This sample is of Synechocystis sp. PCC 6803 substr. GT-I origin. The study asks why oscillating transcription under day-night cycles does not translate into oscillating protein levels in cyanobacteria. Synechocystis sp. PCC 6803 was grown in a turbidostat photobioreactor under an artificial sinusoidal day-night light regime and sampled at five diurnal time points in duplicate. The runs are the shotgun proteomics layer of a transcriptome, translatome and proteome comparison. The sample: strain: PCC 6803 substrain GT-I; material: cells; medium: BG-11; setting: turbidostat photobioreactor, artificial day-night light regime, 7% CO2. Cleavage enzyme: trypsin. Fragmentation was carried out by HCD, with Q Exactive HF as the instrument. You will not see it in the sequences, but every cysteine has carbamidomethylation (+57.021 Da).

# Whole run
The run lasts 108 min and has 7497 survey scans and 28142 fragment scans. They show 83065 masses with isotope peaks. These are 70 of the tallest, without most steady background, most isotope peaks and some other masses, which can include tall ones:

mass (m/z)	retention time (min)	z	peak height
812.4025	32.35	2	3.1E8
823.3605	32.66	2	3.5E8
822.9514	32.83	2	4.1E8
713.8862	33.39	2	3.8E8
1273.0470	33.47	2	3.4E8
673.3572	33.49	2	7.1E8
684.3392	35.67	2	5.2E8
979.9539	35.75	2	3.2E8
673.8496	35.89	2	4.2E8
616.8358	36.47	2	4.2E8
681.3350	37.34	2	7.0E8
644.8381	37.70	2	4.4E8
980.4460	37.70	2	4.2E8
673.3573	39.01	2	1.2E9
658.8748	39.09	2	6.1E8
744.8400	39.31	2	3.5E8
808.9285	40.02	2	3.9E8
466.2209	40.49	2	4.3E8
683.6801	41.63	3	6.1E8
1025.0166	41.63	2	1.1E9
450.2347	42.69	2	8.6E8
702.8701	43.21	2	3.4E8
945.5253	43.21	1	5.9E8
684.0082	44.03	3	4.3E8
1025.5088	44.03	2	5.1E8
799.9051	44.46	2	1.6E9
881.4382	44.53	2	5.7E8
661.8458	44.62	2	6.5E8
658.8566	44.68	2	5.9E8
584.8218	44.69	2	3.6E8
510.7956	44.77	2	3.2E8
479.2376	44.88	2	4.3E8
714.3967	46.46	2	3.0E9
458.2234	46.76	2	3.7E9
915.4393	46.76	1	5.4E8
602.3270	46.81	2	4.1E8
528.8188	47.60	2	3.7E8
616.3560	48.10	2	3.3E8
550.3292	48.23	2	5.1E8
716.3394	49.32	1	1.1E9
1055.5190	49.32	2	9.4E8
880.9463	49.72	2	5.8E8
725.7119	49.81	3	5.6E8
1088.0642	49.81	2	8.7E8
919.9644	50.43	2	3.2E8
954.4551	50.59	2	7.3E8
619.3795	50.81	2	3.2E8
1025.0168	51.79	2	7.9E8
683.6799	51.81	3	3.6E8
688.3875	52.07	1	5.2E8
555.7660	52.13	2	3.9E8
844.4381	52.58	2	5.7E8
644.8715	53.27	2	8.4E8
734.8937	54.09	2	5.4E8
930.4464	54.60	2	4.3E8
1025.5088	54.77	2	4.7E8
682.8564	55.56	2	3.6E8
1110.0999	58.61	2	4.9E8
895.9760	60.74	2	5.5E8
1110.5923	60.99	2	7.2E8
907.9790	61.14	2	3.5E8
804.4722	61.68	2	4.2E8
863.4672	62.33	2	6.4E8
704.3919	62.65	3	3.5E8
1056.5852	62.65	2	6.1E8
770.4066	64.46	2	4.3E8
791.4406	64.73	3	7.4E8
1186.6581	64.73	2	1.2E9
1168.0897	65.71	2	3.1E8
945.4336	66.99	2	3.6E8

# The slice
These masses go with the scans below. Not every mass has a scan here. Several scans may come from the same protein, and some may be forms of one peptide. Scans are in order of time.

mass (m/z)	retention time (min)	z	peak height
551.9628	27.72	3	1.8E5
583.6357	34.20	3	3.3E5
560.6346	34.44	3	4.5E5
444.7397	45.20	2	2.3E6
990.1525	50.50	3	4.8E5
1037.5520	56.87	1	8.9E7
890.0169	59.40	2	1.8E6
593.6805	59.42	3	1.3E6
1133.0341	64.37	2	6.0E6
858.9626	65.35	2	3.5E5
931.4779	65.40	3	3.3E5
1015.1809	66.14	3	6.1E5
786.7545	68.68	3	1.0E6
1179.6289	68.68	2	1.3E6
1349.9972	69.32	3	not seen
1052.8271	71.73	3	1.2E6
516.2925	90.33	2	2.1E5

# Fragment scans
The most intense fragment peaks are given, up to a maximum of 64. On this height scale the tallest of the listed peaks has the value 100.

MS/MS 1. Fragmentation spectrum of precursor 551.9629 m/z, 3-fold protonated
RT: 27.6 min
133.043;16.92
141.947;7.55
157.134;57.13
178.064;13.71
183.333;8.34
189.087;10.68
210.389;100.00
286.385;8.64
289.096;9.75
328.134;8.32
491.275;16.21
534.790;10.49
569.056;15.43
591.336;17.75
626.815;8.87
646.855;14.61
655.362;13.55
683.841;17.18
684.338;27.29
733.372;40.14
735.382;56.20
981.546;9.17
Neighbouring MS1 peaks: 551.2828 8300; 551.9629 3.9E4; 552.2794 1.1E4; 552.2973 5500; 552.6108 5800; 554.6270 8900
Peak annotations:
981.546	y8
491.275	y8^2+
534.790	y9^2+
591.336	y10^2+
655.362	y11^2+
735.382	y12^2+
646.855	y11-17^2+
157.134	a2
133.043	C(cam) immonium
What it could be:
- ALCQLSPENRQPLK (prob. 90%)
Protein: Small ribosomal subunit protein uS9 (rpsI, P73293)

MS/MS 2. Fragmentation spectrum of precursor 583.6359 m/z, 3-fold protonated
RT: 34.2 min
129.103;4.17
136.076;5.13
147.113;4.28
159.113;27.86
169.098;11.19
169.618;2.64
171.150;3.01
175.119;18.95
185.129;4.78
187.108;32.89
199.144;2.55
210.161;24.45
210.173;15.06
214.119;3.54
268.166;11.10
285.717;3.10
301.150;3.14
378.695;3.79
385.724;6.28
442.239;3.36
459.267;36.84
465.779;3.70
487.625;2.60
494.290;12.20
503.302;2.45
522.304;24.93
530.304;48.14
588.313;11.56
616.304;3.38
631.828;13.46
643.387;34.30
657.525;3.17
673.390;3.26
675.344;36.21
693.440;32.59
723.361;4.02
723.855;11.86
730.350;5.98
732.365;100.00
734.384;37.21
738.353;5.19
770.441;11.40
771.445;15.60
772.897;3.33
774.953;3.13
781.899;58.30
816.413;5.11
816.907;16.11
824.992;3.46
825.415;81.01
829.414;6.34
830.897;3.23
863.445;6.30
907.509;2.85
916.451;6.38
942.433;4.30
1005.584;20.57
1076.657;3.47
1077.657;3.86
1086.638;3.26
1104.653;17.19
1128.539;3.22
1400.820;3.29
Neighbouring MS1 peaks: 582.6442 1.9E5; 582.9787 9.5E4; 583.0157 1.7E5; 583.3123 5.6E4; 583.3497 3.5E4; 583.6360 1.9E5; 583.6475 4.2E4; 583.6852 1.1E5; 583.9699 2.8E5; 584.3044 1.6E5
Peak annotations:
175.119	y1
522.304	y4
734.384	y6
588.313	y10^2+
631.828	y11^2+
675.344	y12^2+
732.365	y13^2+
781.899	y14^2+
825.415	y15^2+
187.108	b2
723.361	y13-18^2+
723.855	y13-17^2+
772.897	y14-18^2+
816.413	y15-18^2+
816.907	y15-17^2+
169.098	b2-18
268.166	b3-18
442.239	b9-17^2+
159.113	a2
214.119	VN internal
301.150	SVN internal
What it could be:
- VSVNSSAVRDPDFISR (prob. 99%)
Protein: Imidazole glycerol phosphate synthase subunit HisF (hisF, P74106)

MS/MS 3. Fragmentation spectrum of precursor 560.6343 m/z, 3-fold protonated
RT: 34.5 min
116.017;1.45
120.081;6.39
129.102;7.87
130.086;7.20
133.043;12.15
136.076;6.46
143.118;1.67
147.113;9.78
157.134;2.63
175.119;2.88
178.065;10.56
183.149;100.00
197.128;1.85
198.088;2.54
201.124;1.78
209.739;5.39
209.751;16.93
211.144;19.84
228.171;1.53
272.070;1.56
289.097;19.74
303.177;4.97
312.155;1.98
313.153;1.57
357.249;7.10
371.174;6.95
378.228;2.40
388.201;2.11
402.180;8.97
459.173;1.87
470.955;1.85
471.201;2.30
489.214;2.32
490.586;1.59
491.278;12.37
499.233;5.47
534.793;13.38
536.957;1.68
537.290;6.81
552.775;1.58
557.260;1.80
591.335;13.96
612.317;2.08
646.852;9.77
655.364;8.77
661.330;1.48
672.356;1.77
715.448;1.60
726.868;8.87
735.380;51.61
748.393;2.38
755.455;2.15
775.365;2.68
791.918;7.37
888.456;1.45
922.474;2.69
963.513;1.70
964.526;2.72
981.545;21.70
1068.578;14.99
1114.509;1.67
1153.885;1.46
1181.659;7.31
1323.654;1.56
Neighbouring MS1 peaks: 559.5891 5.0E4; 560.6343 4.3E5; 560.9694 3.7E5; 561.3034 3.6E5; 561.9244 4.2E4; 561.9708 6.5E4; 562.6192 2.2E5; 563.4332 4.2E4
Against scan 1, this peptide measures about 26.01 Da heavier. Shared peaks include scan 1's y8, y8^2+, y9^2+, y10^2+, y11^2+ and y12^2+.
Peak annotations:
147.113	y1
357.249	y3
755.455	y6
378.228	y6^2+
981.545	y8
491.278	y8^2+
1068.578	y9
534.793	y9^2+
1181.659	y10
591.335	y10^2+
655.364	y11^2+
735.380	y12^2+
490.586	y12^3+
791.918	y13^2+
211.144	b2
371.174	b3
499.233	b4
612.317	b5
1323.654	b11
129.102	y1-18
130.086	y1-17
964.526	y8-17
646.852	y11-17^2+
726.868	y12-17^2+
183.149	a2
201.124	LS internal
289.097	CQ internal
402.180	LCQ internal
489.214	CQLS internal
133.043	C(cam) immonium
What it could be:
- (+26)-ALCQLSPENRQPLK (prob. 85%)
Protein: Small ribosomal subunit protein uS9 (rpsI, P73293)

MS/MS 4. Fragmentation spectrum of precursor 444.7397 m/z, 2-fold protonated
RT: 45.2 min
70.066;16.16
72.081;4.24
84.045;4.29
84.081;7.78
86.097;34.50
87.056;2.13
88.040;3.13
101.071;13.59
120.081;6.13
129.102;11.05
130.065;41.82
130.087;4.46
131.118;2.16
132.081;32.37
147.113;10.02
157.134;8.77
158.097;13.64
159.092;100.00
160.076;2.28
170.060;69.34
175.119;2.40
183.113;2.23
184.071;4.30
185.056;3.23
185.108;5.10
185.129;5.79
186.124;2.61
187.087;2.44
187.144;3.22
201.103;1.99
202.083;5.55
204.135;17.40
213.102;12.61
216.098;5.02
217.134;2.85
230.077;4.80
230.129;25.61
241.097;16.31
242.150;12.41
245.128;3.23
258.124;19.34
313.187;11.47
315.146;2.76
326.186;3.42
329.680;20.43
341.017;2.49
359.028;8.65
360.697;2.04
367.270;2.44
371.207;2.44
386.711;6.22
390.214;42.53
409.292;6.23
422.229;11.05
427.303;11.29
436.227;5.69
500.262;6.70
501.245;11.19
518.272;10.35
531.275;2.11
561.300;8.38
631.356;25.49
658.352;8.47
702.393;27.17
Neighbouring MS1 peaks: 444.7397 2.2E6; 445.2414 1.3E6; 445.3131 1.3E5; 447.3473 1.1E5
Peak annotations:
147.113	y1
204.135	y2
390.214	y3
518.272	y4
631.356	y5
702.393	y6
258.124	b2
371.207	b3
129.102	y1-18
130.087	y1-17
186.124	y2-18
500.262	y4-18
501.245	y4-17
230.129	a2
436.227	precursor-17^2+
157.134	AL-28 internal
185.129	AL internal
242.150	LQ internal
313.187	ALQ internal
315.146	QW internal
84.045	Q-17 immonium
84.081	K-17 immonium
86.097	L/I immonium
101.071	Q immonium
159.092	W immonium
What it could be:
- WALQWGK (prob. 99%)
Protein: Response regulator like protein (ssl0564, Q55540)

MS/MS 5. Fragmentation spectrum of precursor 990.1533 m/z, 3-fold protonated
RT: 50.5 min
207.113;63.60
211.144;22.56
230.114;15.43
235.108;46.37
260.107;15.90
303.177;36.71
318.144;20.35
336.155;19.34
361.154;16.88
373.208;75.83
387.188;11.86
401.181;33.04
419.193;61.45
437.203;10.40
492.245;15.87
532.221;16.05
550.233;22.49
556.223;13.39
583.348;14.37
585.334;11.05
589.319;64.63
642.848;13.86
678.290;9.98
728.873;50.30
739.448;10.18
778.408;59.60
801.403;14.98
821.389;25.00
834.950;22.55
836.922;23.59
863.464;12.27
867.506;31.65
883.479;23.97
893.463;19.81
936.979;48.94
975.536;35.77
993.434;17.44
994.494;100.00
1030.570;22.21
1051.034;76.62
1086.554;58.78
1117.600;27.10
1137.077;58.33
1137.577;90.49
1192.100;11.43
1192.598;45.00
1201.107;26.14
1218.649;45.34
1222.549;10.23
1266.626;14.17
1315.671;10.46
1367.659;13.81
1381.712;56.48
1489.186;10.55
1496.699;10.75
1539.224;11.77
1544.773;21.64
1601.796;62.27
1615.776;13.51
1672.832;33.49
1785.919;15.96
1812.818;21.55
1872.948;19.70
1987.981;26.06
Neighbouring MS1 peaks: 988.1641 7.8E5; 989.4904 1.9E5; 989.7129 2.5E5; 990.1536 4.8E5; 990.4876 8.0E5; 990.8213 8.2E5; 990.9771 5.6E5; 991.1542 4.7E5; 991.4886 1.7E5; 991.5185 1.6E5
Peak annotations:
373.208	y3
583.348	y5
739.448	y6
867.506	y8
1030.570	y9
1117.600	y10
1218.649	y11
1381.712	y12
1544.773	y13
1601.796	y14
801.403	y14^2+
1672.832	y15
836.922	y15^2+
1785.919	y16
893.463	y16^2+
1872.948	y17
936.979	y17^2+
1987.981	y18
994.494	y18^2+
1051.034	y19^2+
1086.554	y20^2+
1137.077	y21^2+
1201.107	y22^2+
1266.626	y23^2+
235.108	b2
336.155	b3
437.203	b4
1367.659	b13
1192.100	y22-18^2+
1192.598	y22-17^2+
318.144	b3-18
419.193	b4-18
550.233	b5-18
678.290	b6-18
207.113	a2
211.144	PI internal
230.114	QT internal
260.107	MQ internal
361.154	TMQ internal
387.188	ALN(deam)S internal
1137.577	y21^2+ M+1
What it could be:
- SFTTMQTALN(deam)SLAGYYTSYGARPIPEK (prob. 99%)
Protein: Photosystem II lipoprotein Psb27 (psb27, P74367)

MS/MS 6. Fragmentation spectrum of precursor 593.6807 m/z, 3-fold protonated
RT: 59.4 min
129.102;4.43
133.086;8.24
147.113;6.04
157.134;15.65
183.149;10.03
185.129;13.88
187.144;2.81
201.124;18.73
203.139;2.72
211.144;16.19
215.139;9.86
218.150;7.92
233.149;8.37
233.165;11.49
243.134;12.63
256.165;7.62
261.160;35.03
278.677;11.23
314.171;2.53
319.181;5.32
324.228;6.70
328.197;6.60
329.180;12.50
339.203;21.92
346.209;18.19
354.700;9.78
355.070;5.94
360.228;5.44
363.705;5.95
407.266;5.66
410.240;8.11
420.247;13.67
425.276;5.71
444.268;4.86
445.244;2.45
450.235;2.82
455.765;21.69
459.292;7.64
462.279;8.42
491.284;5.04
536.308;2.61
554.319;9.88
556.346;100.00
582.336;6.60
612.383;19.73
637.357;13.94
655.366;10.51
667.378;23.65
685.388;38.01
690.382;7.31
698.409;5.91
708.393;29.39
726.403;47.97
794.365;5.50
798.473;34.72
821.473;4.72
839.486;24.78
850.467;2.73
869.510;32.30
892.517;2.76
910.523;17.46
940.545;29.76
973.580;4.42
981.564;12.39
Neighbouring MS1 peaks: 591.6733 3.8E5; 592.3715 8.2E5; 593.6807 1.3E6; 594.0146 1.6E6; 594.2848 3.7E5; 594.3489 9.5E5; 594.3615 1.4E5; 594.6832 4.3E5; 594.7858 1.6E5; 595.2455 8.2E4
Peak annotations:
147.113	y1
218.150	y2
346.209	y3
459.292	y4
556.346	y5
278.677	y5^2+
685.388	y6
798.473	y7
869.510	y8
940.545	y9
211.144	b2
324.228	b3
425.276	b4
554.319	b5
655.366	b6
726.403	b7
839.486	b8
910.523	b9
981.564	b10
129.102	y1-18
201.124	y2-17
328.197	y3-18
329.180	y3-17
667.378	y6-18
407.266	b4-18
536.308	b5-18
637.357	b6-18
708.393	b7-18
821.473	b8-18
892.517	b9-18
183.149	a2
698.409	a7
157.134	AI-28 internal
185.129	AI internal
187.144	LT-28 internal
215.139	LT internal
243.134	LE internal
256.165	AIA internal
314.171	ALE internal
339.203	PIQ internal
410.240	PIQA internal
What it could be:
- PLLTETAIAALEPIQAK (prob. 99%)
Protein: Tryptophan--tRNA ligase (trpS, P73655)

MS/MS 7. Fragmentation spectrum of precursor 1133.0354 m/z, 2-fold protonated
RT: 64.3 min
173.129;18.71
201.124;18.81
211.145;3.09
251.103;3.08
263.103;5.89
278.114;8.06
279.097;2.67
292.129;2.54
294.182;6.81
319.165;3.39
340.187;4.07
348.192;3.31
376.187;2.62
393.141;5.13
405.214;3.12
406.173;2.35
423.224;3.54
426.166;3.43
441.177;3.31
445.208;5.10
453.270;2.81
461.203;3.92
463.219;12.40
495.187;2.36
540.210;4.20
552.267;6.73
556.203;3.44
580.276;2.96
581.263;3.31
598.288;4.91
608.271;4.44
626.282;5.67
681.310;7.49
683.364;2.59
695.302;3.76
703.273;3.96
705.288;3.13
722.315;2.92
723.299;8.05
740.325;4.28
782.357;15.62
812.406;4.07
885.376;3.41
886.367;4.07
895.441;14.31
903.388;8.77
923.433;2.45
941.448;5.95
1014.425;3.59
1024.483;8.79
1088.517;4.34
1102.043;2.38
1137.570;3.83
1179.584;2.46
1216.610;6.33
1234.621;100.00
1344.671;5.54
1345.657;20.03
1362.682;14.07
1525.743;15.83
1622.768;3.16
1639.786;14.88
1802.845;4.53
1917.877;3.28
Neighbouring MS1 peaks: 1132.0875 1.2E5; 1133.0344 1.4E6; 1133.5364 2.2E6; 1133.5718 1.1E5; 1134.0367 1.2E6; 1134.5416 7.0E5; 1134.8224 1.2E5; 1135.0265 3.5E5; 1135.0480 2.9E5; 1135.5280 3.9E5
Peak annotations:
294.182	y2
423.224	y3
552.267	y4
681.310	y5
782.357	y6
895.441	y7
1024.483	y8
1137.570	y9
1234.621	y10
1362.682	y11
1525.743	y12
1639.786	y13
1802.845	y14
1917.877	y15
201.124	b2
348.192	b3
463.219	b4
626.282	b5
740.325	b6
903.388	b7
405.214	y3-18
1216.610	y10-18
1344.671	y11-18
1345.657	y11-17
1622.768	y13-17
445.208	b4-18
608.271	b5-18
722.315	b6-18
723.299	b6-17
885.376	b7-18
886.367	b7-17
1014.425	b8-17
173.129	a2
598.288	a5
211.145	PL internal
251.103	DY-28 internal
263.103	FD internal
278.114	YN internal
279.097	DY internal
292.129	YQ internal
340.187	PLE internal
376.187	LFD internal
393.141	DYN internal
406.173	NYQ internal
426.166	FDY internal
441.177	YNY internal
453.270	PLEL internal
540.210	FDYN internal
556.203	DYNY internal
683.364	PLELTE internal
What it could be:
- SLFDYNYQPLELTEEEFK (prob. 99%)
Protein: Sll0487 protein (sll0487, Q55818)

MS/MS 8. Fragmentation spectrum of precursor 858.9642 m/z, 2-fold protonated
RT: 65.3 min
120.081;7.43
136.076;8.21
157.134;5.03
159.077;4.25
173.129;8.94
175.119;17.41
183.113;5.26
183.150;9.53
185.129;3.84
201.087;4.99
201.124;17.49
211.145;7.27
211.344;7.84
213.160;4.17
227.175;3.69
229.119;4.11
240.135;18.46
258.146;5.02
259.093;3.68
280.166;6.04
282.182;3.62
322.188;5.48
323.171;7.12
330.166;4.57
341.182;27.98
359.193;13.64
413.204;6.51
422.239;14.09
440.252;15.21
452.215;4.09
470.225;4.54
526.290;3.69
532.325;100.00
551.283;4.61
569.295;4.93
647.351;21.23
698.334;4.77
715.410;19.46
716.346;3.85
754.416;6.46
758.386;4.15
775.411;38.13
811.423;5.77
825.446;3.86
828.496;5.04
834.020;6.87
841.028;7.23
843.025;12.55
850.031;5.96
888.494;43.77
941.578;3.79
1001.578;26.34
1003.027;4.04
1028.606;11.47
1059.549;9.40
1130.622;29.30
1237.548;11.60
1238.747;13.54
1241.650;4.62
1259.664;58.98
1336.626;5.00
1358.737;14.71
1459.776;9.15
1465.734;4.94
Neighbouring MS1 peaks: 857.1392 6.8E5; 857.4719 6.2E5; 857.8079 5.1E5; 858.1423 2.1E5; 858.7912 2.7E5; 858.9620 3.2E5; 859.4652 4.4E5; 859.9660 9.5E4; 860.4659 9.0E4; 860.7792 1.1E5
Peak annotations:
175.119	y1
322.188	y2
532.325	y4
647.351	y5
775.411	y6
888.494	y7
1001.578	y8
1130.622	y9
1259.664	y10
1358.737	y11
1459.776	y12
159.077	b2
258.146	b3
359.193	b4
716.346	b7
758.386	y6-17
1241.650	y10-18
240.135	b3-18
341.182	b4-18
440.252	b5-18
569.295	b6-18
698.334	b7-18
811.423	b8-18
173.129	TV-28 internal
183.113	TV-18 internal
183.150	PL-28 internal
201.124	TV internal
211.145	PL internal
227.175	LL internal
229.119	VE internal
259.093	EE internal
330.166	TVE internal
120.081	F immonium
What it could be:
- GTVTVEELLQDPLFR (prob. 99%)
Protein: Slr1552 protein (slr1552, P73446)

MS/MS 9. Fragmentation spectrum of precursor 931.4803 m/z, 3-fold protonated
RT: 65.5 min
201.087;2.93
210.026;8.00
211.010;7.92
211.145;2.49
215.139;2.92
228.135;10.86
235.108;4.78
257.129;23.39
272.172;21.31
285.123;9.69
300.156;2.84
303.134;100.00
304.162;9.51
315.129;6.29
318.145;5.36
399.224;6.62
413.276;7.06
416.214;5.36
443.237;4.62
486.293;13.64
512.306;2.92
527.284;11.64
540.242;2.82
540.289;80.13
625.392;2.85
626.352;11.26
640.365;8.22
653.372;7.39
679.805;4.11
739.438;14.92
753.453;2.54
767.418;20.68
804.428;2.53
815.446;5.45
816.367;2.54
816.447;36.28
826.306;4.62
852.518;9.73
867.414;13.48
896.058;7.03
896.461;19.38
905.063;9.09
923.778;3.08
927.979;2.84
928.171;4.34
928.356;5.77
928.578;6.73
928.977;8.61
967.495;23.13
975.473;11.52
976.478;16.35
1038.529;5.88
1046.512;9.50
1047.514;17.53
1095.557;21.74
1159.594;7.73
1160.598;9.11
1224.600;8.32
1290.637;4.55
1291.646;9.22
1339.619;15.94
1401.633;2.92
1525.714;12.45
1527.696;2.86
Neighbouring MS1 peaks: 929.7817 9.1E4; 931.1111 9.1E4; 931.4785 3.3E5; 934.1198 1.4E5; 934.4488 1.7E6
Peak annotations:
272.172	y2
443.237	y4
540.289	y5
653.372	y6
767.418	y7
896.461	y8
967.495	y9
1038.529	y10
1095.557	y11
1224.600	y12
1339.619	y13
1525.714	y14
228.135	b2
527.284	b5
626.352	b6
739.438	b7
852.518	b8
201.087	AE internal
211.145	LP internal
300.156	ADL internal
315.129	QAD internal
399.224	ADLV internal
413.276	VLIS internal
416.214	ISSQ internal
What it could be:
- VQADLVLISSQLWDEGAAENLPGNPR (prob. 99%)
Protein: Slr2005 protein (slr2005, P73222)

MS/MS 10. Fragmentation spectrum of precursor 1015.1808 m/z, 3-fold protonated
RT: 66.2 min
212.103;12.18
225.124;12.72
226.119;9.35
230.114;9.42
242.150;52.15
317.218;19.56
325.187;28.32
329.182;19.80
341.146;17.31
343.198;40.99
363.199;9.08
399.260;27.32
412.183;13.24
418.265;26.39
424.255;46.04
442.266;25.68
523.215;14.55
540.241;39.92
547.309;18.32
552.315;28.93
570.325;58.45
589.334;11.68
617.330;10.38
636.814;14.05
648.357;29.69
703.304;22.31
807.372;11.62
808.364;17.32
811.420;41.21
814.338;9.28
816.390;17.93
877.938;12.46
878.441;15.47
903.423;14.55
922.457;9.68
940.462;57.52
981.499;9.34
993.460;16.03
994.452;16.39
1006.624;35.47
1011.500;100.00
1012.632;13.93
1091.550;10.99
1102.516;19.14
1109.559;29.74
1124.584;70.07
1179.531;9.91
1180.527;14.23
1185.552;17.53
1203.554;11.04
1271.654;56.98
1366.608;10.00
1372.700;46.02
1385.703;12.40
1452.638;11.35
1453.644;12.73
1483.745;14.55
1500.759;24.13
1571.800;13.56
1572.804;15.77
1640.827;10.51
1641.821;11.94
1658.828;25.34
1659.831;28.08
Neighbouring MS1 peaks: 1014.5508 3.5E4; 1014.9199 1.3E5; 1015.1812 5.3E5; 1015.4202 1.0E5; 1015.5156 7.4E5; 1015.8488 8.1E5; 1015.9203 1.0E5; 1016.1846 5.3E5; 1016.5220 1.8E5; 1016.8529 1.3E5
Peak annotations:
317.218	y3
418.265	y4
547.309	y5
648.357	y6
811.420	y7
940.462	y8
1011.500	y9
1124.584	y10
1271.654	y11
1372.700	y12
1500.759	y13
1571.800	y14
1658.828	y15
242.150	b2
343.198	b3
442.266	b4
570.325	b5
981.499	b9
1109.559	b10
1385.703	b12
922.457	y8-18
1483.745	y13-17
1640.827	y15-18
225.124	b2-17
325.187	b3-18
424.255	b4-18
552.315	b5-18
1091.550	b10-18
212.103	QT-18 internal
226.119	QP internal
230.114	QT internal
329.182	QTV internal
341.146	PQD internal
412.183	PQDA internal
540.241	PQDAQ internal
703.304	PQDAQY internal
1572.804	y14 M+1
1641.821	y15-18 M+1
1659.831	y15 M+1
What it could be:
- LQTVQPQDAQYLSAQTFLAEYTETLGK (prob. 99%)
Protein: Slr0818 protein (slr0818, P74054)

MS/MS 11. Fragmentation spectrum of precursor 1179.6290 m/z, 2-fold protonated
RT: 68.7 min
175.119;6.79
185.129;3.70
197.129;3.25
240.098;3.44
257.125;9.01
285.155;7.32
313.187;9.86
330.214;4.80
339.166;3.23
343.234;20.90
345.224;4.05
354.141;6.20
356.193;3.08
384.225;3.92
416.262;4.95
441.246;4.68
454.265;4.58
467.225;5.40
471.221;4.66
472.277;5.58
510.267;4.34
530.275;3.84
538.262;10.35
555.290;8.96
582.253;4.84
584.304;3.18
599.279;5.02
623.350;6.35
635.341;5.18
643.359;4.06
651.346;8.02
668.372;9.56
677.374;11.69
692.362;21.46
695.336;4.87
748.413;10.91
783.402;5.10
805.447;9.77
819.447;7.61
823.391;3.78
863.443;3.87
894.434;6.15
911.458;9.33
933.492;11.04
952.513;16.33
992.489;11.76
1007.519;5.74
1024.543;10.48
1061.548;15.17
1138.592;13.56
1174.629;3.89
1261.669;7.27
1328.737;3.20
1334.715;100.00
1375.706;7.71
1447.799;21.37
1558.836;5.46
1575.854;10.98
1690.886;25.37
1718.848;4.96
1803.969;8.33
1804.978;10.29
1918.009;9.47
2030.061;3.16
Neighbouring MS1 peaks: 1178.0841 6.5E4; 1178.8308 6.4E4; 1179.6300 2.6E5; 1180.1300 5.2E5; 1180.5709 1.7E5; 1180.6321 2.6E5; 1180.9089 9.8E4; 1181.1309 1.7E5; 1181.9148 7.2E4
Peak annotations:
343.234	y3
472.277	y4
635.341	y5
692.362	y6
805.447	y7
952.513	y8
1138.592	y9
1334.715	y11
1447.799	y12
1575.854	y13
1690.886	y14
1803.969	y15
1918.009	y16
185.129	b2
313.187	b3
441.246	b4
555.290	b5
668.372	b6
783.402	b7
911.458	b8
1024.543	b9
454.265	y4-18
1558.836	y13-17
538.262	b5-17
651.346	b6-17
894.434	b8-17
1007.519	b9-17
197.129	PV internal
257.125	QQ internal
356.193	QNL internal
471.221	QNLD internal
530.275	PVWF internal
643.359	PVWFL internal
1804.978	y15 M+1
What it could be:
- LAQQNLDQLPVWFLGYEPVK (prob. 99%)
Protein: Slr0818 protein (slr0818, P74054)

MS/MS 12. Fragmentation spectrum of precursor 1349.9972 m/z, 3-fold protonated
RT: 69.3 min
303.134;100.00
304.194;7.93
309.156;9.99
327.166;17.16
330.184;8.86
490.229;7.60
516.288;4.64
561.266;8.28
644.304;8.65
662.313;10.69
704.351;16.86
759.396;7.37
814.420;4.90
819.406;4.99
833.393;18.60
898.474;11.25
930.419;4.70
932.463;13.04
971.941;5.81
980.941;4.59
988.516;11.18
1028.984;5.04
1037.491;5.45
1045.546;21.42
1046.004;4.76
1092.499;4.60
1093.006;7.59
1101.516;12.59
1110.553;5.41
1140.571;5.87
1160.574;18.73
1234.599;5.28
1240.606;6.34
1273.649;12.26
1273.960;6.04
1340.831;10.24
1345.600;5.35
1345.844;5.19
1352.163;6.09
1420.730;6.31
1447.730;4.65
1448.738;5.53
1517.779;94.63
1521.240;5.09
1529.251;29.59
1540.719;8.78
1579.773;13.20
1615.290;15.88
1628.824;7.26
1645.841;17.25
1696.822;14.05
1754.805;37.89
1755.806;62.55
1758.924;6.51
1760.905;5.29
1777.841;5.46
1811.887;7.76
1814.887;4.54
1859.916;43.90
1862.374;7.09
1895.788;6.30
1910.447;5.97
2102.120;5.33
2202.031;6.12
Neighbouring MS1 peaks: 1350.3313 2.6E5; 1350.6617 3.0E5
Peak annotations:
516.288	y4
704.351	y6
833.393	y7
932.463	y8
1045.546	y9
1160.574	y10
1273.649	y11
1420.730	y12
1517.779	y13
759.396	y13^2+
1645.841	y14
1758.924	y15
1352.163	y23^2+
1529.251	y27^2+
1579.773	y28^2+
1615.290	y29^2+
1696.822	y30^2+
1859.916	y33^2+
330.184	b3
819.406	b7
1628.824	y14-17
814.420	y14-18^2+
309.156	PTQ-18 internal
327.166	PTQ internal
490.229	PTQY internal
561.266	PTQYA internal
662.313	PTQYAT internal
What it could be:
- MVVPTQYATPAADRGNCDLQTLQPFLDLVEGMNVQR (prob. 90%)
Protein: Slr2005 protein (slr2005, P73222)

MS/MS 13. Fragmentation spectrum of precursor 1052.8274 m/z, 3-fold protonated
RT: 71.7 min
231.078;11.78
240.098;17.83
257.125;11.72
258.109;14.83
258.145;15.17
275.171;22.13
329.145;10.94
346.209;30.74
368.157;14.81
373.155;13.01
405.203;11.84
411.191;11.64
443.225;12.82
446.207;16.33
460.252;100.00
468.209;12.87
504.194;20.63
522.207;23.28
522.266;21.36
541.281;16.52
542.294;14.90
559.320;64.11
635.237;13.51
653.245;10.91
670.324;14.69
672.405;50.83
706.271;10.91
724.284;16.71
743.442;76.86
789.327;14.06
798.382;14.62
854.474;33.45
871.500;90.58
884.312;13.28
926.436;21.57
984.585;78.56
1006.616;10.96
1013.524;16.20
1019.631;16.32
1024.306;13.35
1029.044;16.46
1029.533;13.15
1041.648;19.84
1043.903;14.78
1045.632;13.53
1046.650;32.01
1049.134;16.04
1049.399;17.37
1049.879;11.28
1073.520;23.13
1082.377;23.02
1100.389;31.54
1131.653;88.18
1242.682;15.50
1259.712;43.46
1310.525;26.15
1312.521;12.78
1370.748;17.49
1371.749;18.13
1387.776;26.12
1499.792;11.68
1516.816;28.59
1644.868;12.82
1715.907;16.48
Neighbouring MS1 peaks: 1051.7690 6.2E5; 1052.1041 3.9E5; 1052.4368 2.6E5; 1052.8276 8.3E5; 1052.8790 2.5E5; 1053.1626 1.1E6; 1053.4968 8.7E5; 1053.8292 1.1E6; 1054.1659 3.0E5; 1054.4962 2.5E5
Peak annotations:
275.171	y2
346.209	y3
460.252	y4
559.320	y5
672.405	y6
743.442	y7
871.500	y8
984.585	y9
1131.653	y10
1259.712	y11
1387.776	y12
1516.816	y13
1644.868	y14
1715.907	y15
1029.044	y18^2+
522.207	b5
653.245	b6
724.284	b7
884.312	b8
1100.389	b10
1310.525	b12
258.145	y2-17
443.225	y4-17
542.294	y5-17
854.474	y8-17
1242.682	y11-17
1370.748	y12-17
1499.792	y13-17
373.155	b4-18
504.194	b5-18
635.237	b6-18
706.271	b7-18
1082.377	b10-18
240.098	QE-18 internal
257.125	QQ internal
258.109	QE internal
329.145	AQE internal
541.281	PLMAQ internal
670.324	PLMAQE internal
1371.749	y12-17 M+1
What it could be:
- MASTMMACSEPLMAQEQQFIQALVNAQK (prob. 99%)
Protein: Slr0841 protein (slr0841, Q55426)

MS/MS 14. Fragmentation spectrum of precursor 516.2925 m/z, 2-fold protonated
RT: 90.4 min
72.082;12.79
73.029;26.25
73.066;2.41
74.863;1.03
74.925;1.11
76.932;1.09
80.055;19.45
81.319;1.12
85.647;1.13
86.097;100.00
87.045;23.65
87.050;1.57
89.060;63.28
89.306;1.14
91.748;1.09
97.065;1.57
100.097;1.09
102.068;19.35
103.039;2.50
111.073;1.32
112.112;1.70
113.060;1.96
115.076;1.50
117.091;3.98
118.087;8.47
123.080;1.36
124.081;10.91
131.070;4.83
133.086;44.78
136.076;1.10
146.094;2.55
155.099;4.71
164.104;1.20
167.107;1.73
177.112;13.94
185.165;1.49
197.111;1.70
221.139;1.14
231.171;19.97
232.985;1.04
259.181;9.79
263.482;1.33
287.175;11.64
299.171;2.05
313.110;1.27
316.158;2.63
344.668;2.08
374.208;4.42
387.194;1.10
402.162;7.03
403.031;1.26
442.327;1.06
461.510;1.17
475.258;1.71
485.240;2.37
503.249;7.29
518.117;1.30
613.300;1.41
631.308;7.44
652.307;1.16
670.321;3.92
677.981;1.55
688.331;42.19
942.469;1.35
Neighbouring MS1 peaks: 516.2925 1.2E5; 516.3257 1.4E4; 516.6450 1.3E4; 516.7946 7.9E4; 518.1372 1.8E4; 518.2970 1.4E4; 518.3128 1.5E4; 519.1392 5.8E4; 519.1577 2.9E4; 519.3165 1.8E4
Peak annotations:
118.087	y1
231.171	y2
287.175	b2
374.208	b3
503.249	b4
631.308	b5
688.331	b6
485.240	b4-18
613.300	b5-18
670.321	b6-18
112.112	a1
259.181	a2
475.258	a4
299.171	QGL internal
402.162	SEQG internal
72.082	V immonium
86.097	L/I immonium
What it could be:
- (+26)-IFSEQGLLV (prob. 90%)
Protein: Slr2005 protein (slr2005, P73222)

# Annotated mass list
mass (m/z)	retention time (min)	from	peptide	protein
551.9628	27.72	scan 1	ALCQLSPENRQPLK	rpsI
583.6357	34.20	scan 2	VSVNSSAVRDPDFISR	hisF
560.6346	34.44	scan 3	(+26)-ALCQLSPENRQPLK	rpsI
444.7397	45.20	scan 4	WALQWGK	Response regulator like protein (Q55540)
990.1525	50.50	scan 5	SFTTMQTALN(deam)SLAGYYTSYGARPIPEK	psb27
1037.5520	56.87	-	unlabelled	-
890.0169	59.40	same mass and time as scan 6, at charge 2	PLLTETAIAALEPIQAK	trpS
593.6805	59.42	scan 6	PLLTETAIAALEPIQAK	trpS
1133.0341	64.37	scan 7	SLFDYNYQPLELTEEEFK	Sll0487 protein (Q55818)
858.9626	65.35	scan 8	GTVTVEELLQDPLFR	Slr1552 protein (P73446)
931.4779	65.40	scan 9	VQADLVLISSQLWDEGAAENLPGNPR	Slr2005 protein (P73222)
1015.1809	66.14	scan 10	LQTVQPQDAQYLSAQTFLAEYTETLGK	Slr0818 protein (P74054)
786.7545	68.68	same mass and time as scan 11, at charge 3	LAQQNLDQLPVWFLGYEPVK	Slr0818 protein (P74054)
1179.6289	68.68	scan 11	LAQQNLDQLPVWFLGYEPVK	Slr0818 protein (P74054)
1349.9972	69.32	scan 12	MVVPTQYATPAADRGNCDLQTLQPFLDLVEGMNVQR	Slr2005 protein (P73222)
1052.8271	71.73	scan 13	MASTMMACSEPLMAQEQQFIQALVNAQK	Slr0841 protein (Q55426)
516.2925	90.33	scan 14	(+26)-IFSEQGLLV	Slr2005 protein (P73222)

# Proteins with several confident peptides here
- Scans 9, 12 and 14: 3 peptides of Slr2005 protein (slr2005, P73222). These scans cover residues 75-100, 196-231 and 253-261 of its 261 residues.
- Scans 10 and 11: 2 peptides of Slr0818 protein (slr0818, P74054). These scans cover residues 170-189 and 346-372 of its 451 residues.